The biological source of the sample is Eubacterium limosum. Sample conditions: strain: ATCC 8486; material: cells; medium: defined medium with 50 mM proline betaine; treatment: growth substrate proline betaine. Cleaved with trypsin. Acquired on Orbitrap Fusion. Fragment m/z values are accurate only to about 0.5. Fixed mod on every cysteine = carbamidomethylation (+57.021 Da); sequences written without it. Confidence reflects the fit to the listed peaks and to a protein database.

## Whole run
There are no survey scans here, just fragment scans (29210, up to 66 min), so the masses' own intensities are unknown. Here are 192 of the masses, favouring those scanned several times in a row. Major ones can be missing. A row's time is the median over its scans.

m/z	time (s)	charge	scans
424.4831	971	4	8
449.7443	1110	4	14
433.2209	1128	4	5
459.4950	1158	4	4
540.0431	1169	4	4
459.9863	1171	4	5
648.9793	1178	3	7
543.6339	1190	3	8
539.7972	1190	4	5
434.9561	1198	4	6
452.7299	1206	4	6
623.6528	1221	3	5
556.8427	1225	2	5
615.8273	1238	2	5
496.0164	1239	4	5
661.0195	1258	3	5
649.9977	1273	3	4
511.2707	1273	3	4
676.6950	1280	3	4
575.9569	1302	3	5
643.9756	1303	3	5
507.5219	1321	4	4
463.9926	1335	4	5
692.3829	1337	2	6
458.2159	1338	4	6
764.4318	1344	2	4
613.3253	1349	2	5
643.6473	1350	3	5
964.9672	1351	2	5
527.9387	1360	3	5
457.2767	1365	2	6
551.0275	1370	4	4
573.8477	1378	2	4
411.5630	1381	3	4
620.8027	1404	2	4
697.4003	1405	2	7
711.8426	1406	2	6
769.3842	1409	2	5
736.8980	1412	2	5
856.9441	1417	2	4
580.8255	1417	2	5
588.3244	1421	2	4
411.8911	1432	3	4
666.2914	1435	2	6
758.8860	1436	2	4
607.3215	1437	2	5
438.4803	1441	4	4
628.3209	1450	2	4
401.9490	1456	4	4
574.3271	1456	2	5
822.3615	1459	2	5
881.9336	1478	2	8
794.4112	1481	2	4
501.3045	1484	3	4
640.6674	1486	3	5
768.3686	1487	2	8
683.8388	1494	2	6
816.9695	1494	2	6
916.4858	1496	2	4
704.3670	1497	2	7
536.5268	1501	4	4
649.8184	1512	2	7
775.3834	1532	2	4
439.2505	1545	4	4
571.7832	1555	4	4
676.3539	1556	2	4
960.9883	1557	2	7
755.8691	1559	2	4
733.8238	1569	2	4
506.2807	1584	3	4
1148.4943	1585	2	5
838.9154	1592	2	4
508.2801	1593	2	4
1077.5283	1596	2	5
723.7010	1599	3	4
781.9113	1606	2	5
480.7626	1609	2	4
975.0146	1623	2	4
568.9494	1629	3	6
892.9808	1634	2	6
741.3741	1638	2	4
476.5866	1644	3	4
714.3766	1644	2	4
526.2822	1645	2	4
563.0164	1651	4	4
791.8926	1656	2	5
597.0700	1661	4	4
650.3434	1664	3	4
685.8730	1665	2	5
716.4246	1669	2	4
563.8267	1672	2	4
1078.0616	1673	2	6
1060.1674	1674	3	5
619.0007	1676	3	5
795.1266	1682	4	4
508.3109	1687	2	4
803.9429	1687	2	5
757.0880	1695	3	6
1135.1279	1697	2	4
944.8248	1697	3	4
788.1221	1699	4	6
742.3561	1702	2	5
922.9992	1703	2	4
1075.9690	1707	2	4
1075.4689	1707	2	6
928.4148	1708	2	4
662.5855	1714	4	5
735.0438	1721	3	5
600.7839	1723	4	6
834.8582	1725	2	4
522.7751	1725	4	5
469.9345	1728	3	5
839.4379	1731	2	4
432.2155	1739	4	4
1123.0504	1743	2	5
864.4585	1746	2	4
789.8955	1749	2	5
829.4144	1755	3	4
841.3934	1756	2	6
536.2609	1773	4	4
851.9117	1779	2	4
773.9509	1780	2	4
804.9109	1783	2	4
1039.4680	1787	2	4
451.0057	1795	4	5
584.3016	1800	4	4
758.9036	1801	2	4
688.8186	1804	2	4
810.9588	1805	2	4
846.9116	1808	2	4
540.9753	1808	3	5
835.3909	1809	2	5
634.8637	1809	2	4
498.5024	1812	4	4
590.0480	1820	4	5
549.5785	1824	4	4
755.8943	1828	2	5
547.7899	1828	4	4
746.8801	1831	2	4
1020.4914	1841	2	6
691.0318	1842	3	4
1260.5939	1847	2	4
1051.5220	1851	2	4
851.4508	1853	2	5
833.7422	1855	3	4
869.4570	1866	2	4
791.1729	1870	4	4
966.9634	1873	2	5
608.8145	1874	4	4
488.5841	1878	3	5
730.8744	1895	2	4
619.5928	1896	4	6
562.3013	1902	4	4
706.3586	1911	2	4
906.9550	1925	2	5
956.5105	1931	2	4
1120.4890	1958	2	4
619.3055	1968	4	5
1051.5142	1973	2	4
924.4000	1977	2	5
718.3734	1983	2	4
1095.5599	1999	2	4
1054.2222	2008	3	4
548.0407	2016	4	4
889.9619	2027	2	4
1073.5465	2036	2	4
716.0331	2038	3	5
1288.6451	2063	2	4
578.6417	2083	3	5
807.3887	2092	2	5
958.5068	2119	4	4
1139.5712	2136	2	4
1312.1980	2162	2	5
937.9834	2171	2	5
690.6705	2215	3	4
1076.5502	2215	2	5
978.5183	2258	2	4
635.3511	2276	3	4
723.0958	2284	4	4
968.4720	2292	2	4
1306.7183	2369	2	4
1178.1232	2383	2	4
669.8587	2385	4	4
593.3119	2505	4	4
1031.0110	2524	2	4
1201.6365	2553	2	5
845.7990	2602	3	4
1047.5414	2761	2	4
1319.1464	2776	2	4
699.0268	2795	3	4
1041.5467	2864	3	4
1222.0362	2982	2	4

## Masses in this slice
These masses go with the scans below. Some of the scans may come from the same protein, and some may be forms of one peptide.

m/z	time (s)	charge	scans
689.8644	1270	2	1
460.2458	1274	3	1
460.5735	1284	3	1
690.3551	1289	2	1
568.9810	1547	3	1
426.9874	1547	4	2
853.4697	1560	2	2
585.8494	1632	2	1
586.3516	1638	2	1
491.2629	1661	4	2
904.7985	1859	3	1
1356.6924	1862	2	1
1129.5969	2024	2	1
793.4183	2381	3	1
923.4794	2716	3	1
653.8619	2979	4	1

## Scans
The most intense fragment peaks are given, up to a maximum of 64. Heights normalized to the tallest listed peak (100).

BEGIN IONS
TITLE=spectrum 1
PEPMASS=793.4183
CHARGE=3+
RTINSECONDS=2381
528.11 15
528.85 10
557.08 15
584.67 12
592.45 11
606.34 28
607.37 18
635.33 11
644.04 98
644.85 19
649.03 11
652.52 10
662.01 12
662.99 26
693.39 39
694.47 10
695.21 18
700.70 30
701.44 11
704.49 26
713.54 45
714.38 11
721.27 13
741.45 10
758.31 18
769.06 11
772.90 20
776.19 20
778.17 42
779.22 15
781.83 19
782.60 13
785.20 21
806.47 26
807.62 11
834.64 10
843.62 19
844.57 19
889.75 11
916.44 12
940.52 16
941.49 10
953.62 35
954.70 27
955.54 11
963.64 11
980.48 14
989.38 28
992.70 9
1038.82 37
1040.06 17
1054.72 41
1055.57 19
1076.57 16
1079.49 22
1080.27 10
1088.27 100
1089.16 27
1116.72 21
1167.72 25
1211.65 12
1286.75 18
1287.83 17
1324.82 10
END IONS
Best match: unidentified

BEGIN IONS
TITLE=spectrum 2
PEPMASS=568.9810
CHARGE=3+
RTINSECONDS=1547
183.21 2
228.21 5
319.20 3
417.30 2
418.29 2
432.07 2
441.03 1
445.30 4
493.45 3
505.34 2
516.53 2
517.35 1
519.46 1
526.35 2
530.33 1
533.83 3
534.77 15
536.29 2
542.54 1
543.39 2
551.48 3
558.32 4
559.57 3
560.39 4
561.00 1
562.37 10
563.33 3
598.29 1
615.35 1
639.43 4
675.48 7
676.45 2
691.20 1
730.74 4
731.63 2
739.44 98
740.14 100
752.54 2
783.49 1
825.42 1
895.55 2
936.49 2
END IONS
Best match: VKPAENADQILEHLK
Est. probability: 0.99
Alternatives: n/a
Protein: thioredoxin-dependent peroxiredoxin (bcp, A0AAC9QU84)
Labelled peaks: 228.21 = b2, 493.45 = y13+++, 739.44 = y13++, 752.54 = y6, 825.42 = b8

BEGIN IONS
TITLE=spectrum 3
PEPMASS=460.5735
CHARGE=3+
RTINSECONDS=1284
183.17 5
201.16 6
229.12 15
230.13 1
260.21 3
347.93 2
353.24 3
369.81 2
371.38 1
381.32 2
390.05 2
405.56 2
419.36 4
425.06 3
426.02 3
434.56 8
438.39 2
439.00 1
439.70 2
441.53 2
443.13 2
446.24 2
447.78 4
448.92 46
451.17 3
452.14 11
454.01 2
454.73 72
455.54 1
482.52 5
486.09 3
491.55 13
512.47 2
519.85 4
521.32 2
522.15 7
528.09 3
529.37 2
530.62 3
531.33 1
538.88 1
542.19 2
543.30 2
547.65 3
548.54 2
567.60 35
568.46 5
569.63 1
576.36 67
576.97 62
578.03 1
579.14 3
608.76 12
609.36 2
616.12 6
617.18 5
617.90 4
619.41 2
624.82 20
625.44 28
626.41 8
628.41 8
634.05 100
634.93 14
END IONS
Best match: IN[Deamidated]GLNEHFAVHK
Est. probability: 0.98
Alternatives: n/a
Protein: Small ribosomal subunit protein uS15 (rpsO, A0A0U2MFP4)
Labelled peaks: 201.16 = a2, 229.12 = b2, 454.73 = prec-H2O+++, 491.55 = y8++, 576.36 = y10++, 608.76 = b11-NH3++ or b11-H2O++, 624.82 = y11-H2O++, 634.05 = y11++

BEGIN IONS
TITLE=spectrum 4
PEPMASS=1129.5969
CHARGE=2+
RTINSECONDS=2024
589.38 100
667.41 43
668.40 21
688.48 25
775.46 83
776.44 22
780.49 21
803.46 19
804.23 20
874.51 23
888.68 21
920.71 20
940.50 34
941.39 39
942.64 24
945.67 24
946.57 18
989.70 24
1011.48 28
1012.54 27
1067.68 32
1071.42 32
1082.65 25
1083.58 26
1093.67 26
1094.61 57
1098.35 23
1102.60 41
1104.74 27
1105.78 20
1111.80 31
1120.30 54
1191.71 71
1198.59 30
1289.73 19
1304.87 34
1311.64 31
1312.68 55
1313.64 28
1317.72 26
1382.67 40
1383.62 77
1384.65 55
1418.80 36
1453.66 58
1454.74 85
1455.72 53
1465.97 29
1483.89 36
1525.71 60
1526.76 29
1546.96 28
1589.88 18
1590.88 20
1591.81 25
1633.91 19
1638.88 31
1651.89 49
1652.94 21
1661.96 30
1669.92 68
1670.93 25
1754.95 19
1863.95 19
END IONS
Best match: ILEQLDQNLSDTLSVSQINK
Est. probability: 0.99
Alternatives: n/a
Protein: Ribbon-helix-helix protein CopG domain-containing protein (B2M23_14690, A0AAC9QVE2)
Labelled peaks: 589.38 = y5, 688.48 = y6, 775.46 = y7, 776.44 = y7 isotope, 888.68 = y8, 989.70 = y9, 1067.68 = b9, 1104.74 = y10, 1105.78 = y10 isotope, 1191.71 = y11, 1304.87 = y12, 1418.80 = y13, 1483.89 = b13, 1546.96 = y14, 1651.89 = b15-H2O, 1661.96 = y15, 1669.92 = b15, 1670.93 = b15 isotope

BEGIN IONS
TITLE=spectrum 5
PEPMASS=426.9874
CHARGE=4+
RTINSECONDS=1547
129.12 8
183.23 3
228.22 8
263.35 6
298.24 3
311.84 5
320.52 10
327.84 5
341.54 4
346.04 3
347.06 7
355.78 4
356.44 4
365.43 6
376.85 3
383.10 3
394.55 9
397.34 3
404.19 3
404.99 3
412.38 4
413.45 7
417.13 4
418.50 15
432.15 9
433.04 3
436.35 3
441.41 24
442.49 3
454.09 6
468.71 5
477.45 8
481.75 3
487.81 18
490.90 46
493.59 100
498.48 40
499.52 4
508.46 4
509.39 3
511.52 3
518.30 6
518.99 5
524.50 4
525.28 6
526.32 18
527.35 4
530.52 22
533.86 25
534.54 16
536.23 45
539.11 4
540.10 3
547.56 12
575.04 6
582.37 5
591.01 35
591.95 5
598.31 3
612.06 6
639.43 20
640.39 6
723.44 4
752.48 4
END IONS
The same neutral mass as scan 2, in a different charge state and at about the same time. Shared peaks include scan 2's b2, y6 and y13+++.
Best match: VKPAENADQILEHLK
Est. probability: 0.99
Alternatives: n/a
Protein: thioredoxin-dependent peroxiredoxin (bcp, A0AAC9QU84)
Labelled peaks: 129.12 = y1-H2O, 228.22 = b2, 320.52 = b6++ or y5++, 394.55 = y10+++, 397.34 = y3, 477.45 = b9++, 493.59 = y13+++, 498.48 = y8++, 526.32 = y4, 527.35 = y4 isotope, 533.86 = y9++ or b10++, 536.23 = y14+++, 591.01 = y10++, 639.43 = y5 or b6, 752.48 = y6

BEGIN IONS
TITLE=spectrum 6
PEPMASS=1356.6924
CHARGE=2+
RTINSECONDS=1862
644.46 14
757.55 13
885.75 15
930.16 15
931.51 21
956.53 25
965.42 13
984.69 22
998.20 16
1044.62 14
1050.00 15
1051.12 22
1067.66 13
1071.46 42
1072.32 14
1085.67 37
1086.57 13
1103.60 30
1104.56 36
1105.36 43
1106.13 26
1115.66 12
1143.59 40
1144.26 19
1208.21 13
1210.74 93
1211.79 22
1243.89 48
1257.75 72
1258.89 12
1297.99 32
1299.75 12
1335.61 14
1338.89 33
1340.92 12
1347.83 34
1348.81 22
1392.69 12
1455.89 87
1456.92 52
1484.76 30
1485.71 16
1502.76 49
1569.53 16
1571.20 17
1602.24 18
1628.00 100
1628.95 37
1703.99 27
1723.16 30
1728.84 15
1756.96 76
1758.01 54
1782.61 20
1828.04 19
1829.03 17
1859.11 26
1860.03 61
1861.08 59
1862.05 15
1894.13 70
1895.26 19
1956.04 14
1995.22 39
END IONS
Best match: IIAEYQTHEGDTGSPEVQIAILTAR
Est. probability: 0.99
Alternatives: n/a
Protein: Small ribosomal subunit protein uS15 (rpsO, A0A0U2MFP4)
Labelled peaks: 644.46 = y6, 757.55 = y7, 885.75 = y8, 956.53 = b8, 984.69 = y9, 998.20 = y19++, 1067.66 = b9-H2O, 1085.67 = b9, 1086.57 = b9 isotope, 1143.59 = y21++, 1208.21 = y22++, 1210.74 = y11, 1211.79 = y11 isotope, 1243.89 = y23++, 1257.75 = b11, 1258.89 = b11 isotope, 1297.99 = y12, 1347.83 = prec-H2O++, 1455.89 = y14, 1456.92 = y14 isotope, 1484.76 = b14-H2O, 1485.71 = b14-H2O isotope, 1502.76 = b14, 1571.20 = y15, 1628.00 = y16, 1628.95 = y16 isotope, 1728.84 = b16, 1756.96 = y17, 1758.01 = y17 isotope, 1828.04 = b17, 1829.03 = b17 isotope, 1894.13 = y18, 1895.26 = y18 isotope, 1956.04 = b18, 1995.22 = y19

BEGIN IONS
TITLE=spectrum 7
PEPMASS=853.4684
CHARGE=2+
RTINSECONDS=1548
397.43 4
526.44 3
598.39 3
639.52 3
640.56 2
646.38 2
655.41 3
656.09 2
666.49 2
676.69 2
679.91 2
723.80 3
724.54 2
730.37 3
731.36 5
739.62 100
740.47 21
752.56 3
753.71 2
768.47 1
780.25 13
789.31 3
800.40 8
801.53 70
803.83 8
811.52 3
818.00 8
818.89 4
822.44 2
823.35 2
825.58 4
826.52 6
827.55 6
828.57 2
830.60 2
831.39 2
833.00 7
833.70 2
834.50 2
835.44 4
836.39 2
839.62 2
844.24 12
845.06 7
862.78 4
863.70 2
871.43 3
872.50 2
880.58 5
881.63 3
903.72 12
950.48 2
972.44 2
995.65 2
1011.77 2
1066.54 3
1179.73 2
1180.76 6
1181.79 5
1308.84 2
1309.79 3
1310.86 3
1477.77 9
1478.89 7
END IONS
Best match: VKPAENADQILEHLK via the M+1 peak
Est. probability: 0.98
Alternatives: n/a
Protein: thioredoxin-dependent peroxiredoxin (bcp, A0AAC9QU84)
Labelled peaks: 397.43 = y3, 526.44 = y4, 739.62 = y13++, 752.56 = y6, 753.71 = y6 isotope, 780.25 = b14++, 825.58 = b8, 844.24 = prec-H2O++, 880.58 = y7, 881.63 = y7 isotope, 1179.73 = b11, 1180.76 = y10, 1181.79 = y10 isotope, 1308.84 = b12, 1309.79 = y11, 1310.86 = y11 isotope, 1477.77 = y13, 1478.89 = y13 isotope

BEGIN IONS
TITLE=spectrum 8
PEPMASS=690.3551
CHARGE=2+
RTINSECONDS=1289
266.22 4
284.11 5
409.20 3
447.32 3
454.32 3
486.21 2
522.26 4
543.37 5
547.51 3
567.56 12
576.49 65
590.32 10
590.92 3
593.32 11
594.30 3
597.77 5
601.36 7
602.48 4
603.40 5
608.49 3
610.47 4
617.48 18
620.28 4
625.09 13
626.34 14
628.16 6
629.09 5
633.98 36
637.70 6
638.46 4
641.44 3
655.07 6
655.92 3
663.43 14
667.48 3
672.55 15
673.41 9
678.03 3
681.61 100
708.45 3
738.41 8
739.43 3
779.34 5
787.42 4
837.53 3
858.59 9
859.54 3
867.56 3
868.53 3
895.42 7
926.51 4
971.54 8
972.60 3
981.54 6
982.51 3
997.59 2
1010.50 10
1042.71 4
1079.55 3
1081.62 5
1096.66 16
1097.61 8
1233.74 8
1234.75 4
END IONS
Best match: IN[Deamidated]GLNEHFAVHK
Est. probability: 0.95
Alternatives: n/a
Protein: Small ribosomal subunit protein uS15 (rpsO, A0A0U2MFP4)
Labelled peaks: 266.22 = y2-H2O, 284.11 = y2, 454.32 = y4, 567.56 = y10-H2O++, 576.49 = y10++, 601.36 = y5, 617.48 = b11++, 625.09 = y11-H2O++, 633.98 = y11++, 681.61 = prec-H2O++, 738.41 = y6, 739.43 = y6 isotope, 779.34 = b7, 867.56 = y7, 926.51 = b8, 981.54 = y8, 982.51 = y8 isotope, 997.59 = b9, 1079.55 = b10-NH3, 1096.66 = b10, 1097.61 = b10 isotope, 1233.74 = b11, 1234.75 = b11 isotope

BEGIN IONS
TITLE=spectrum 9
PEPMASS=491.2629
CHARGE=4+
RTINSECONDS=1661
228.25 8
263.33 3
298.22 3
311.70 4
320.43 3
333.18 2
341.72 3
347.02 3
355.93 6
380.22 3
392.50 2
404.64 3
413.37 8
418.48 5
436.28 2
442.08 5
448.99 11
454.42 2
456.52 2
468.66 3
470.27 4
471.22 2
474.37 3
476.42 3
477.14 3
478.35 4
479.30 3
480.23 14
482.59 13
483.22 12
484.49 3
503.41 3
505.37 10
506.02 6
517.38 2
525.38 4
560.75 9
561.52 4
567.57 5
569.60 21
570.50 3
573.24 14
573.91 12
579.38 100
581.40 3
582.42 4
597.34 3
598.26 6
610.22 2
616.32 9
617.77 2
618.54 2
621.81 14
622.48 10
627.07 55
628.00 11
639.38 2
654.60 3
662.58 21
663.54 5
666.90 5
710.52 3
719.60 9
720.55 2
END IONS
Relative to scan 5, the neutral mass is about 257.10 Da heavier. Shared peaks include that scan's b2. Shifted by that mass, divided by the ion's charge: that scan's y8++ to 627.07 (y11++ here), y10++ to 719.60 (y13++ here), y10+++ to 480.23 (y13+++ here), y13+++ to 579.38 (y16+++ here), y14+++ to 621.81 (y17+++ here).
Best match: VKPAENADQILEHLKGEA
Est. probability: 0.99
Alternatives: n/a
Protein: thioredoxin-dependent peroxiredoxin (bcp, A0AAC9QU84)
Labelled peaks: 228.25 = b2, 448.99 = y8++, 480.23 = y13+++, 482.59 = b13+++, 505.37 = y9++, 517.38 = y5, 569.60 = y10++, 579.38 = y16+++, 621.81 = y17+++, 627.07 = y11++, 639.38 = b6, 662.58 = y12++, 719.60 = y13++

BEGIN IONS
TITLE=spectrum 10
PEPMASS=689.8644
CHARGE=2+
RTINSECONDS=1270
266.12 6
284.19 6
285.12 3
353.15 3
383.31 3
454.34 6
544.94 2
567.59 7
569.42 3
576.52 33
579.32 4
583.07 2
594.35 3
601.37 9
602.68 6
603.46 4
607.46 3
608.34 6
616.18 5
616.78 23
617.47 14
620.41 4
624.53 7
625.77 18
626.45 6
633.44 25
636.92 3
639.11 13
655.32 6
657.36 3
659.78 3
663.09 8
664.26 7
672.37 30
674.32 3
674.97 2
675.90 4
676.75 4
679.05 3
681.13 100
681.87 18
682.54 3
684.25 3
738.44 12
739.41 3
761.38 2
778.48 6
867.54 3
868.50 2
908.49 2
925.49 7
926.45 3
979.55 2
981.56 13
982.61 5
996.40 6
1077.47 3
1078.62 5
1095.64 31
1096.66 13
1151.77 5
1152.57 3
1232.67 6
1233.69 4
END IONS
Compared with scan 8, this peptide measures about 0.98 Da lighter. The peaks in common include that scan's y2, y4, y5, y6, y7, y8 and y10++.
Best match: INGLNEHFAVHK
Est. probability: 0.99
Alternatives: n/a
Protein: Small ribosomal subunit protein uS15 (rpsO, A0A0U2MFP4)
Labelled peaks: 266.12 = y2-H2O, 284.19 = y2, 383.31 = y3, 454.34 = y4, 576.52 = y10++, 601.37 = y5, 616.78 = b11++, 633.44 = y11++, 681.13 = prec-H2O++, 738.44 = y6, 739.41 = y6 isotope, 761.38 = b7-NH3, 778.48 = b7, 867.54 = y7, 868.50 = y7 isotope, 908.49 = b8-NH3, 925.49 = b8, 926.45 = b8 isotope, 979.55 = b9-NH3, 981.56 = y8, 982.61 = y8 isotope, 1078.62 = b10-NH3, 1095.64 = b10, 1096.66 = b10 isotope, 1151.77 = y10, 1232.67 = b11, 1233.69 = b11 isotope

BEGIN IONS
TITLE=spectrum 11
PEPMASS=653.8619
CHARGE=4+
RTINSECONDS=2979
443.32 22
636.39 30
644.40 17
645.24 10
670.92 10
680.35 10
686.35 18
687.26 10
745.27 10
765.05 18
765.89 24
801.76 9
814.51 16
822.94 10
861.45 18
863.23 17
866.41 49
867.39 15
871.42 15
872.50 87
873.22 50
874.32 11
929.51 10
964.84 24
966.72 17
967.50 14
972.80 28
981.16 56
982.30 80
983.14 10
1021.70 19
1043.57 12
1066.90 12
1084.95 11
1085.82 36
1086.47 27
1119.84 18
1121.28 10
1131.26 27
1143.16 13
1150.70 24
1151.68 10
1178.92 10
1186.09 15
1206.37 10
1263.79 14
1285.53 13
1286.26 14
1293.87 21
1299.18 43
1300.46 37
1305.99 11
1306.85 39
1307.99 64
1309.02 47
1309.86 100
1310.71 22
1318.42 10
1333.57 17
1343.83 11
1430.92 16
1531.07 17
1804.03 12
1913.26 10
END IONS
Best match: unknown

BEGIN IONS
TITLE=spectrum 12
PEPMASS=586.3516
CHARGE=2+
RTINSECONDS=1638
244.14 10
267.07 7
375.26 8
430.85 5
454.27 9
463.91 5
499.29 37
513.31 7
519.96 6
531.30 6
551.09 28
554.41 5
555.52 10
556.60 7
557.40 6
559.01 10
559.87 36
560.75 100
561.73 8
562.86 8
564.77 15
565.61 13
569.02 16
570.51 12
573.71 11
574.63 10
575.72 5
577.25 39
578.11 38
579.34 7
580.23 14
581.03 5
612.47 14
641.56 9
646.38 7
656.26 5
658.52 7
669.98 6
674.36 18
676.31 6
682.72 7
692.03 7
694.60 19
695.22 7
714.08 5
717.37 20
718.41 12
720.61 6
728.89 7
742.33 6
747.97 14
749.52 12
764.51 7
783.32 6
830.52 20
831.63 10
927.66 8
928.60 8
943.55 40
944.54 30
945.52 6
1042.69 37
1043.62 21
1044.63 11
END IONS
Best match: KVILYFYPK via the M+1 peak
Est. probability: 0.99
Alternatives: n/a
Protein: thioredoxin-dependent peroxiredoxin (bcp, A0AAC9QU84)
Labelled peaks: 244.14 = y2, 454.27 = b4, 554.41 = y4, 577.25 = prec-H2O++, 717.37 = y5, 764.51 = b6, 830.52 = y6, 831.63 = y6 isotope, 927.66 = b7, 943.55 = y7, 944.54 = y7 isotope, 1042.69 = y8, 1043.62 = y8 isotope

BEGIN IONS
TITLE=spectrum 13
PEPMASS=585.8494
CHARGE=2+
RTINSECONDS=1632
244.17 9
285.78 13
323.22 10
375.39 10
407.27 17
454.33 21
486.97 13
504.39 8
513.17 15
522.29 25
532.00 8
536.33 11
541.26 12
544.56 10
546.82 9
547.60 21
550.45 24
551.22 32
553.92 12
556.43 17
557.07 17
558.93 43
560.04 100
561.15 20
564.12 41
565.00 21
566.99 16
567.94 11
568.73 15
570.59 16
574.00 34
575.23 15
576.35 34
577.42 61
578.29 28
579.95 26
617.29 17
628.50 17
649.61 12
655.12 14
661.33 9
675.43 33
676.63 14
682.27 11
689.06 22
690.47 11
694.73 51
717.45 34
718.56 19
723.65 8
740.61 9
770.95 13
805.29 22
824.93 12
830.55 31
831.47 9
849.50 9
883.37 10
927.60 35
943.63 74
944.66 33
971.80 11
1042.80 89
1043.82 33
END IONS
Best match: KVILYFYPK
Est. probability: 0.99
Alternatives: n/a
Protein: thioredoxin-dependent peroxiredoxin (bcp, A0AAC9QU84)
Labelled peaks: 244.17 = y2, 323.22 = b3-H2O, 407.27 = y3, 454.33 = b4, 717.45 = y5, 718.56 = y5 isotope, 830.55 = y6, 831.47 = y6 isotope, 927.60 = b7, 943.63 = y7, 944.66 = y7 isotope, 1042.80 = y8, 1043.82 = y8 isotope

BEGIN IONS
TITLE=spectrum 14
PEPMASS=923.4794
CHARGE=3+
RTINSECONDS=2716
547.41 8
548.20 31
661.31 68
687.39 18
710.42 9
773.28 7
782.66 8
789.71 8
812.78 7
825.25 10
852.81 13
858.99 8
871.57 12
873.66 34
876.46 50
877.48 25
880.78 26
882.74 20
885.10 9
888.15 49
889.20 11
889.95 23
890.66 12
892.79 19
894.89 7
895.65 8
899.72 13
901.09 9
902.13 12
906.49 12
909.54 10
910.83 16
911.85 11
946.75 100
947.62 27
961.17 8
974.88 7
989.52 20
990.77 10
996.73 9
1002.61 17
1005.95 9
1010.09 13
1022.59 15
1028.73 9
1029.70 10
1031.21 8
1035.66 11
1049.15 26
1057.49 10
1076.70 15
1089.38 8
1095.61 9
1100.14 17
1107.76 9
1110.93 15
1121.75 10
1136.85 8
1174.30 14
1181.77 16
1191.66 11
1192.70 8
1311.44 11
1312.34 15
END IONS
Best match: YELPFLLLSDPETQVIQAYDVWK via the M+1 peak
Est. probability: 0.99
Alternatives: n/a
Protein: thioredoxin-dependent peroxiredoxin (bcp, A0AAC9QU84)
Labelled peaks: 547.41 = y4, 710.42 = y5, 873.66 = b15++, 876.46 = b7, 877.48 = b7 isotope, 889.95 = y15++, 909.54 = y7, 946.75 = y16++, 989.52 = b8, 1022.59 = y8, 1029.70 = b18++, 1076.70 = b9, 1121.75 = y9, 1181.77 = y20++, 1191.66 = b10, 1192.70 = b10 isotope, 1311.44 = b22++

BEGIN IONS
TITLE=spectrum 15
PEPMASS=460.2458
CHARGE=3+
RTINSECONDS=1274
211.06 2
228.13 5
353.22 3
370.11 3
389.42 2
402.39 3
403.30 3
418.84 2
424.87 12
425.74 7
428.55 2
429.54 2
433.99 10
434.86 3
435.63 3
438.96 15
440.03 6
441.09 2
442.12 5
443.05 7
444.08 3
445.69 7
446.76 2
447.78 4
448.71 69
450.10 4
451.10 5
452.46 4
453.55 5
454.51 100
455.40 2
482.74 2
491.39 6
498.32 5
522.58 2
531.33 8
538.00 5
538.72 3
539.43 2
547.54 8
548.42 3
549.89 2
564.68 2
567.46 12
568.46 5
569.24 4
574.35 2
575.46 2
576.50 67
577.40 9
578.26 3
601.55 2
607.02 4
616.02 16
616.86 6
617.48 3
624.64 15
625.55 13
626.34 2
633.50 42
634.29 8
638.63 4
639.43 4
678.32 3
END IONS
Best match: INGLNEHFAVHK
Est. probability: 0.99
Alternatives: n/a
Protein: Small ribosomal subunit protein uS15 (rpsO, A0A0U2MFP4)
Labelled peaks: 228.13 = b2, 433.99 = y7++, 567.46 = y10-H2O++, 576.50 = y10++, 633.50 = y11++

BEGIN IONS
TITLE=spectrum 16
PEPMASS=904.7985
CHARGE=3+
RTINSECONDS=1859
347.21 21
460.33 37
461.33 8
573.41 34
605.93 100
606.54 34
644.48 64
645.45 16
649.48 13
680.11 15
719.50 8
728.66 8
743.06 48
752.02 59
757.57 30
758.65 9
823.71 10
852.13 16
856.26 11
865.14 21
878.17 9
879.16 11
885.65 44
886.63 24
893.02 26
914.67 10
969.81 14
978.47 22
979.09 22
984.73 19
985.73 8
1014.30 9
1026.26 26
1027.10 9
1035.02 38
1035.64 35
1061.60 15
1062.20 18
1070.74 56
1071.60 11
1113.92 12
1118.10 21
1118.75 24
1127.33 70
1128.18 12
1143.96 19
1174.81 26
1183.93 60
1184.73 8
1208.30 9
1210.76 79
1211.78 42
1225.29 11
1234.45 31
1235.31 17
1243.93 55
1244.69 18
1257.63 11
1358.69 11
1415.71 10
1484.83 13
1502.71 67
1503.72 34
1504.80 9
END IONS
Same neutral mass as scan 6, in a different charge state and at about the same time. Shared peaks include scan 6's y6, y7, y8, y9, y11, y21++, y22++ and y23++.
Best match: IIAEYQTHEGDTGSPEVQIAILTAR
Est. probability: 0.99
Alternatives: n/a
Protein: Small ribosomal subunit protein uS15 (rpsO, A0A0U2MFP4)
Labelled peaks: 347.21 = y3, 460.33 = y4, 461.33 = y4 isotope, 573.41 = y5, 605.93 = y11++, 644.48 = y6, 645.45 = y6 isotope, 649.48 = y12++, 680.11 = b12++, 719.50 = y14-H2O++, 728.66 = y14++, 743.06 = b14-H2O++, 752.02 = b14++, 757.57 = y7, 758.65 = y7 isotope, 865.14 = b16++, 879.16 = y17++, 885.65 = y8, 886.63 = y8 isotope, 914.67 = b17++, 978.47 = b18++, 984.73 = y9, 985.73 = y9 isotope, 1026.26 = b19-H2O++, 1035.02 = b19++, 1061.60 = b20-H2O++, 1070.74 = b20++, 1118.10 = b21-H2O++, 1127.33 = b21++, 1143.96 = y21++, 1174.81 = b22-H2O++, 1183.93 = b22++, 1208.30 = y22++, 1210.76 = y11, 1211.78 = y11 isotope, 1225.29 = b23-H2O++, 1234.45 = b23++, 1243.93 = y23++, 1257.63 = b11, 1358.69 = b12, 1415.71 = b13, 1502.71 = b14, 1503.72 = b14 isotope

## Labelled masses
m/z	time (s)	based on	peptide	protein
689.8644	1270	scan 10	INGLNEHFAVHK	rpsO
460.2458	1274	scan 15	INGLNEHFAVHK	rpsO
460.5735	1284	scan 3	IN[Deamidated]GLNEHFAVHK	rpsO
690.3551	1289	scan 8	IN[Deamidated]GLNEHFAVHK	rpsO
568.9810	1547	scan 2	VKPAENADQILEHLK	bcp
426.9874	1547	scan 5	VKPAENADQILEHLK	bcp
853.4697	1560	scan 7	VKPAENADQILEHLK via the M+1 peak	bcp
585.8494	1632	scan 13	KVILYFYPK	bcp
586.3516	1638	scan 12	KVILYFYPK via the M+1 peak	bcp
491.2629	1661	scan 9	VKPAENADQILEHLKGEA	bcp
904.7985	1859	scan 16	IIAEYQTHEGDTGSPEVQIAILTAR	rpsO
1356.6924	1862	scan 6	IIAEYQTHEGDTGSPEVQIAILTAR	rpsO
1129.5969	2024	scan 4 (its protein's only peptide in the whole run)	ILEQLDQNLSDTLSVSQINK	Ribbon-helix-helix protein CopG domain-containing protein (A0AAC9QVE2) (rests on one peptide)
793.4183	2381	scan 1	unlabelled	-
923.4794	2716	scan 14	YELPFLLLSDPETQVIQAYDVWK via the M+1 peak	bcp
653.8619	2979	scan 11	unlabelled	-

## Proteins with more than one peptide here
- Scans 2, 5, 7, 9, 12, 13 and 14: 4 peptides of thioredoxin-dependent peroxiredoxin (bcp, A0AAC9QU84). These scans cover residues 30-38, 83-105 and 137-154 of its 154 residues.
- Scans 3, 6, 8, 10, 15 and 16: 2 peptides of Small ribosomal subunit protein uS15 (rpsO, A0A0U2MFP4). These scans cover residues 10-46 of its 88 residues.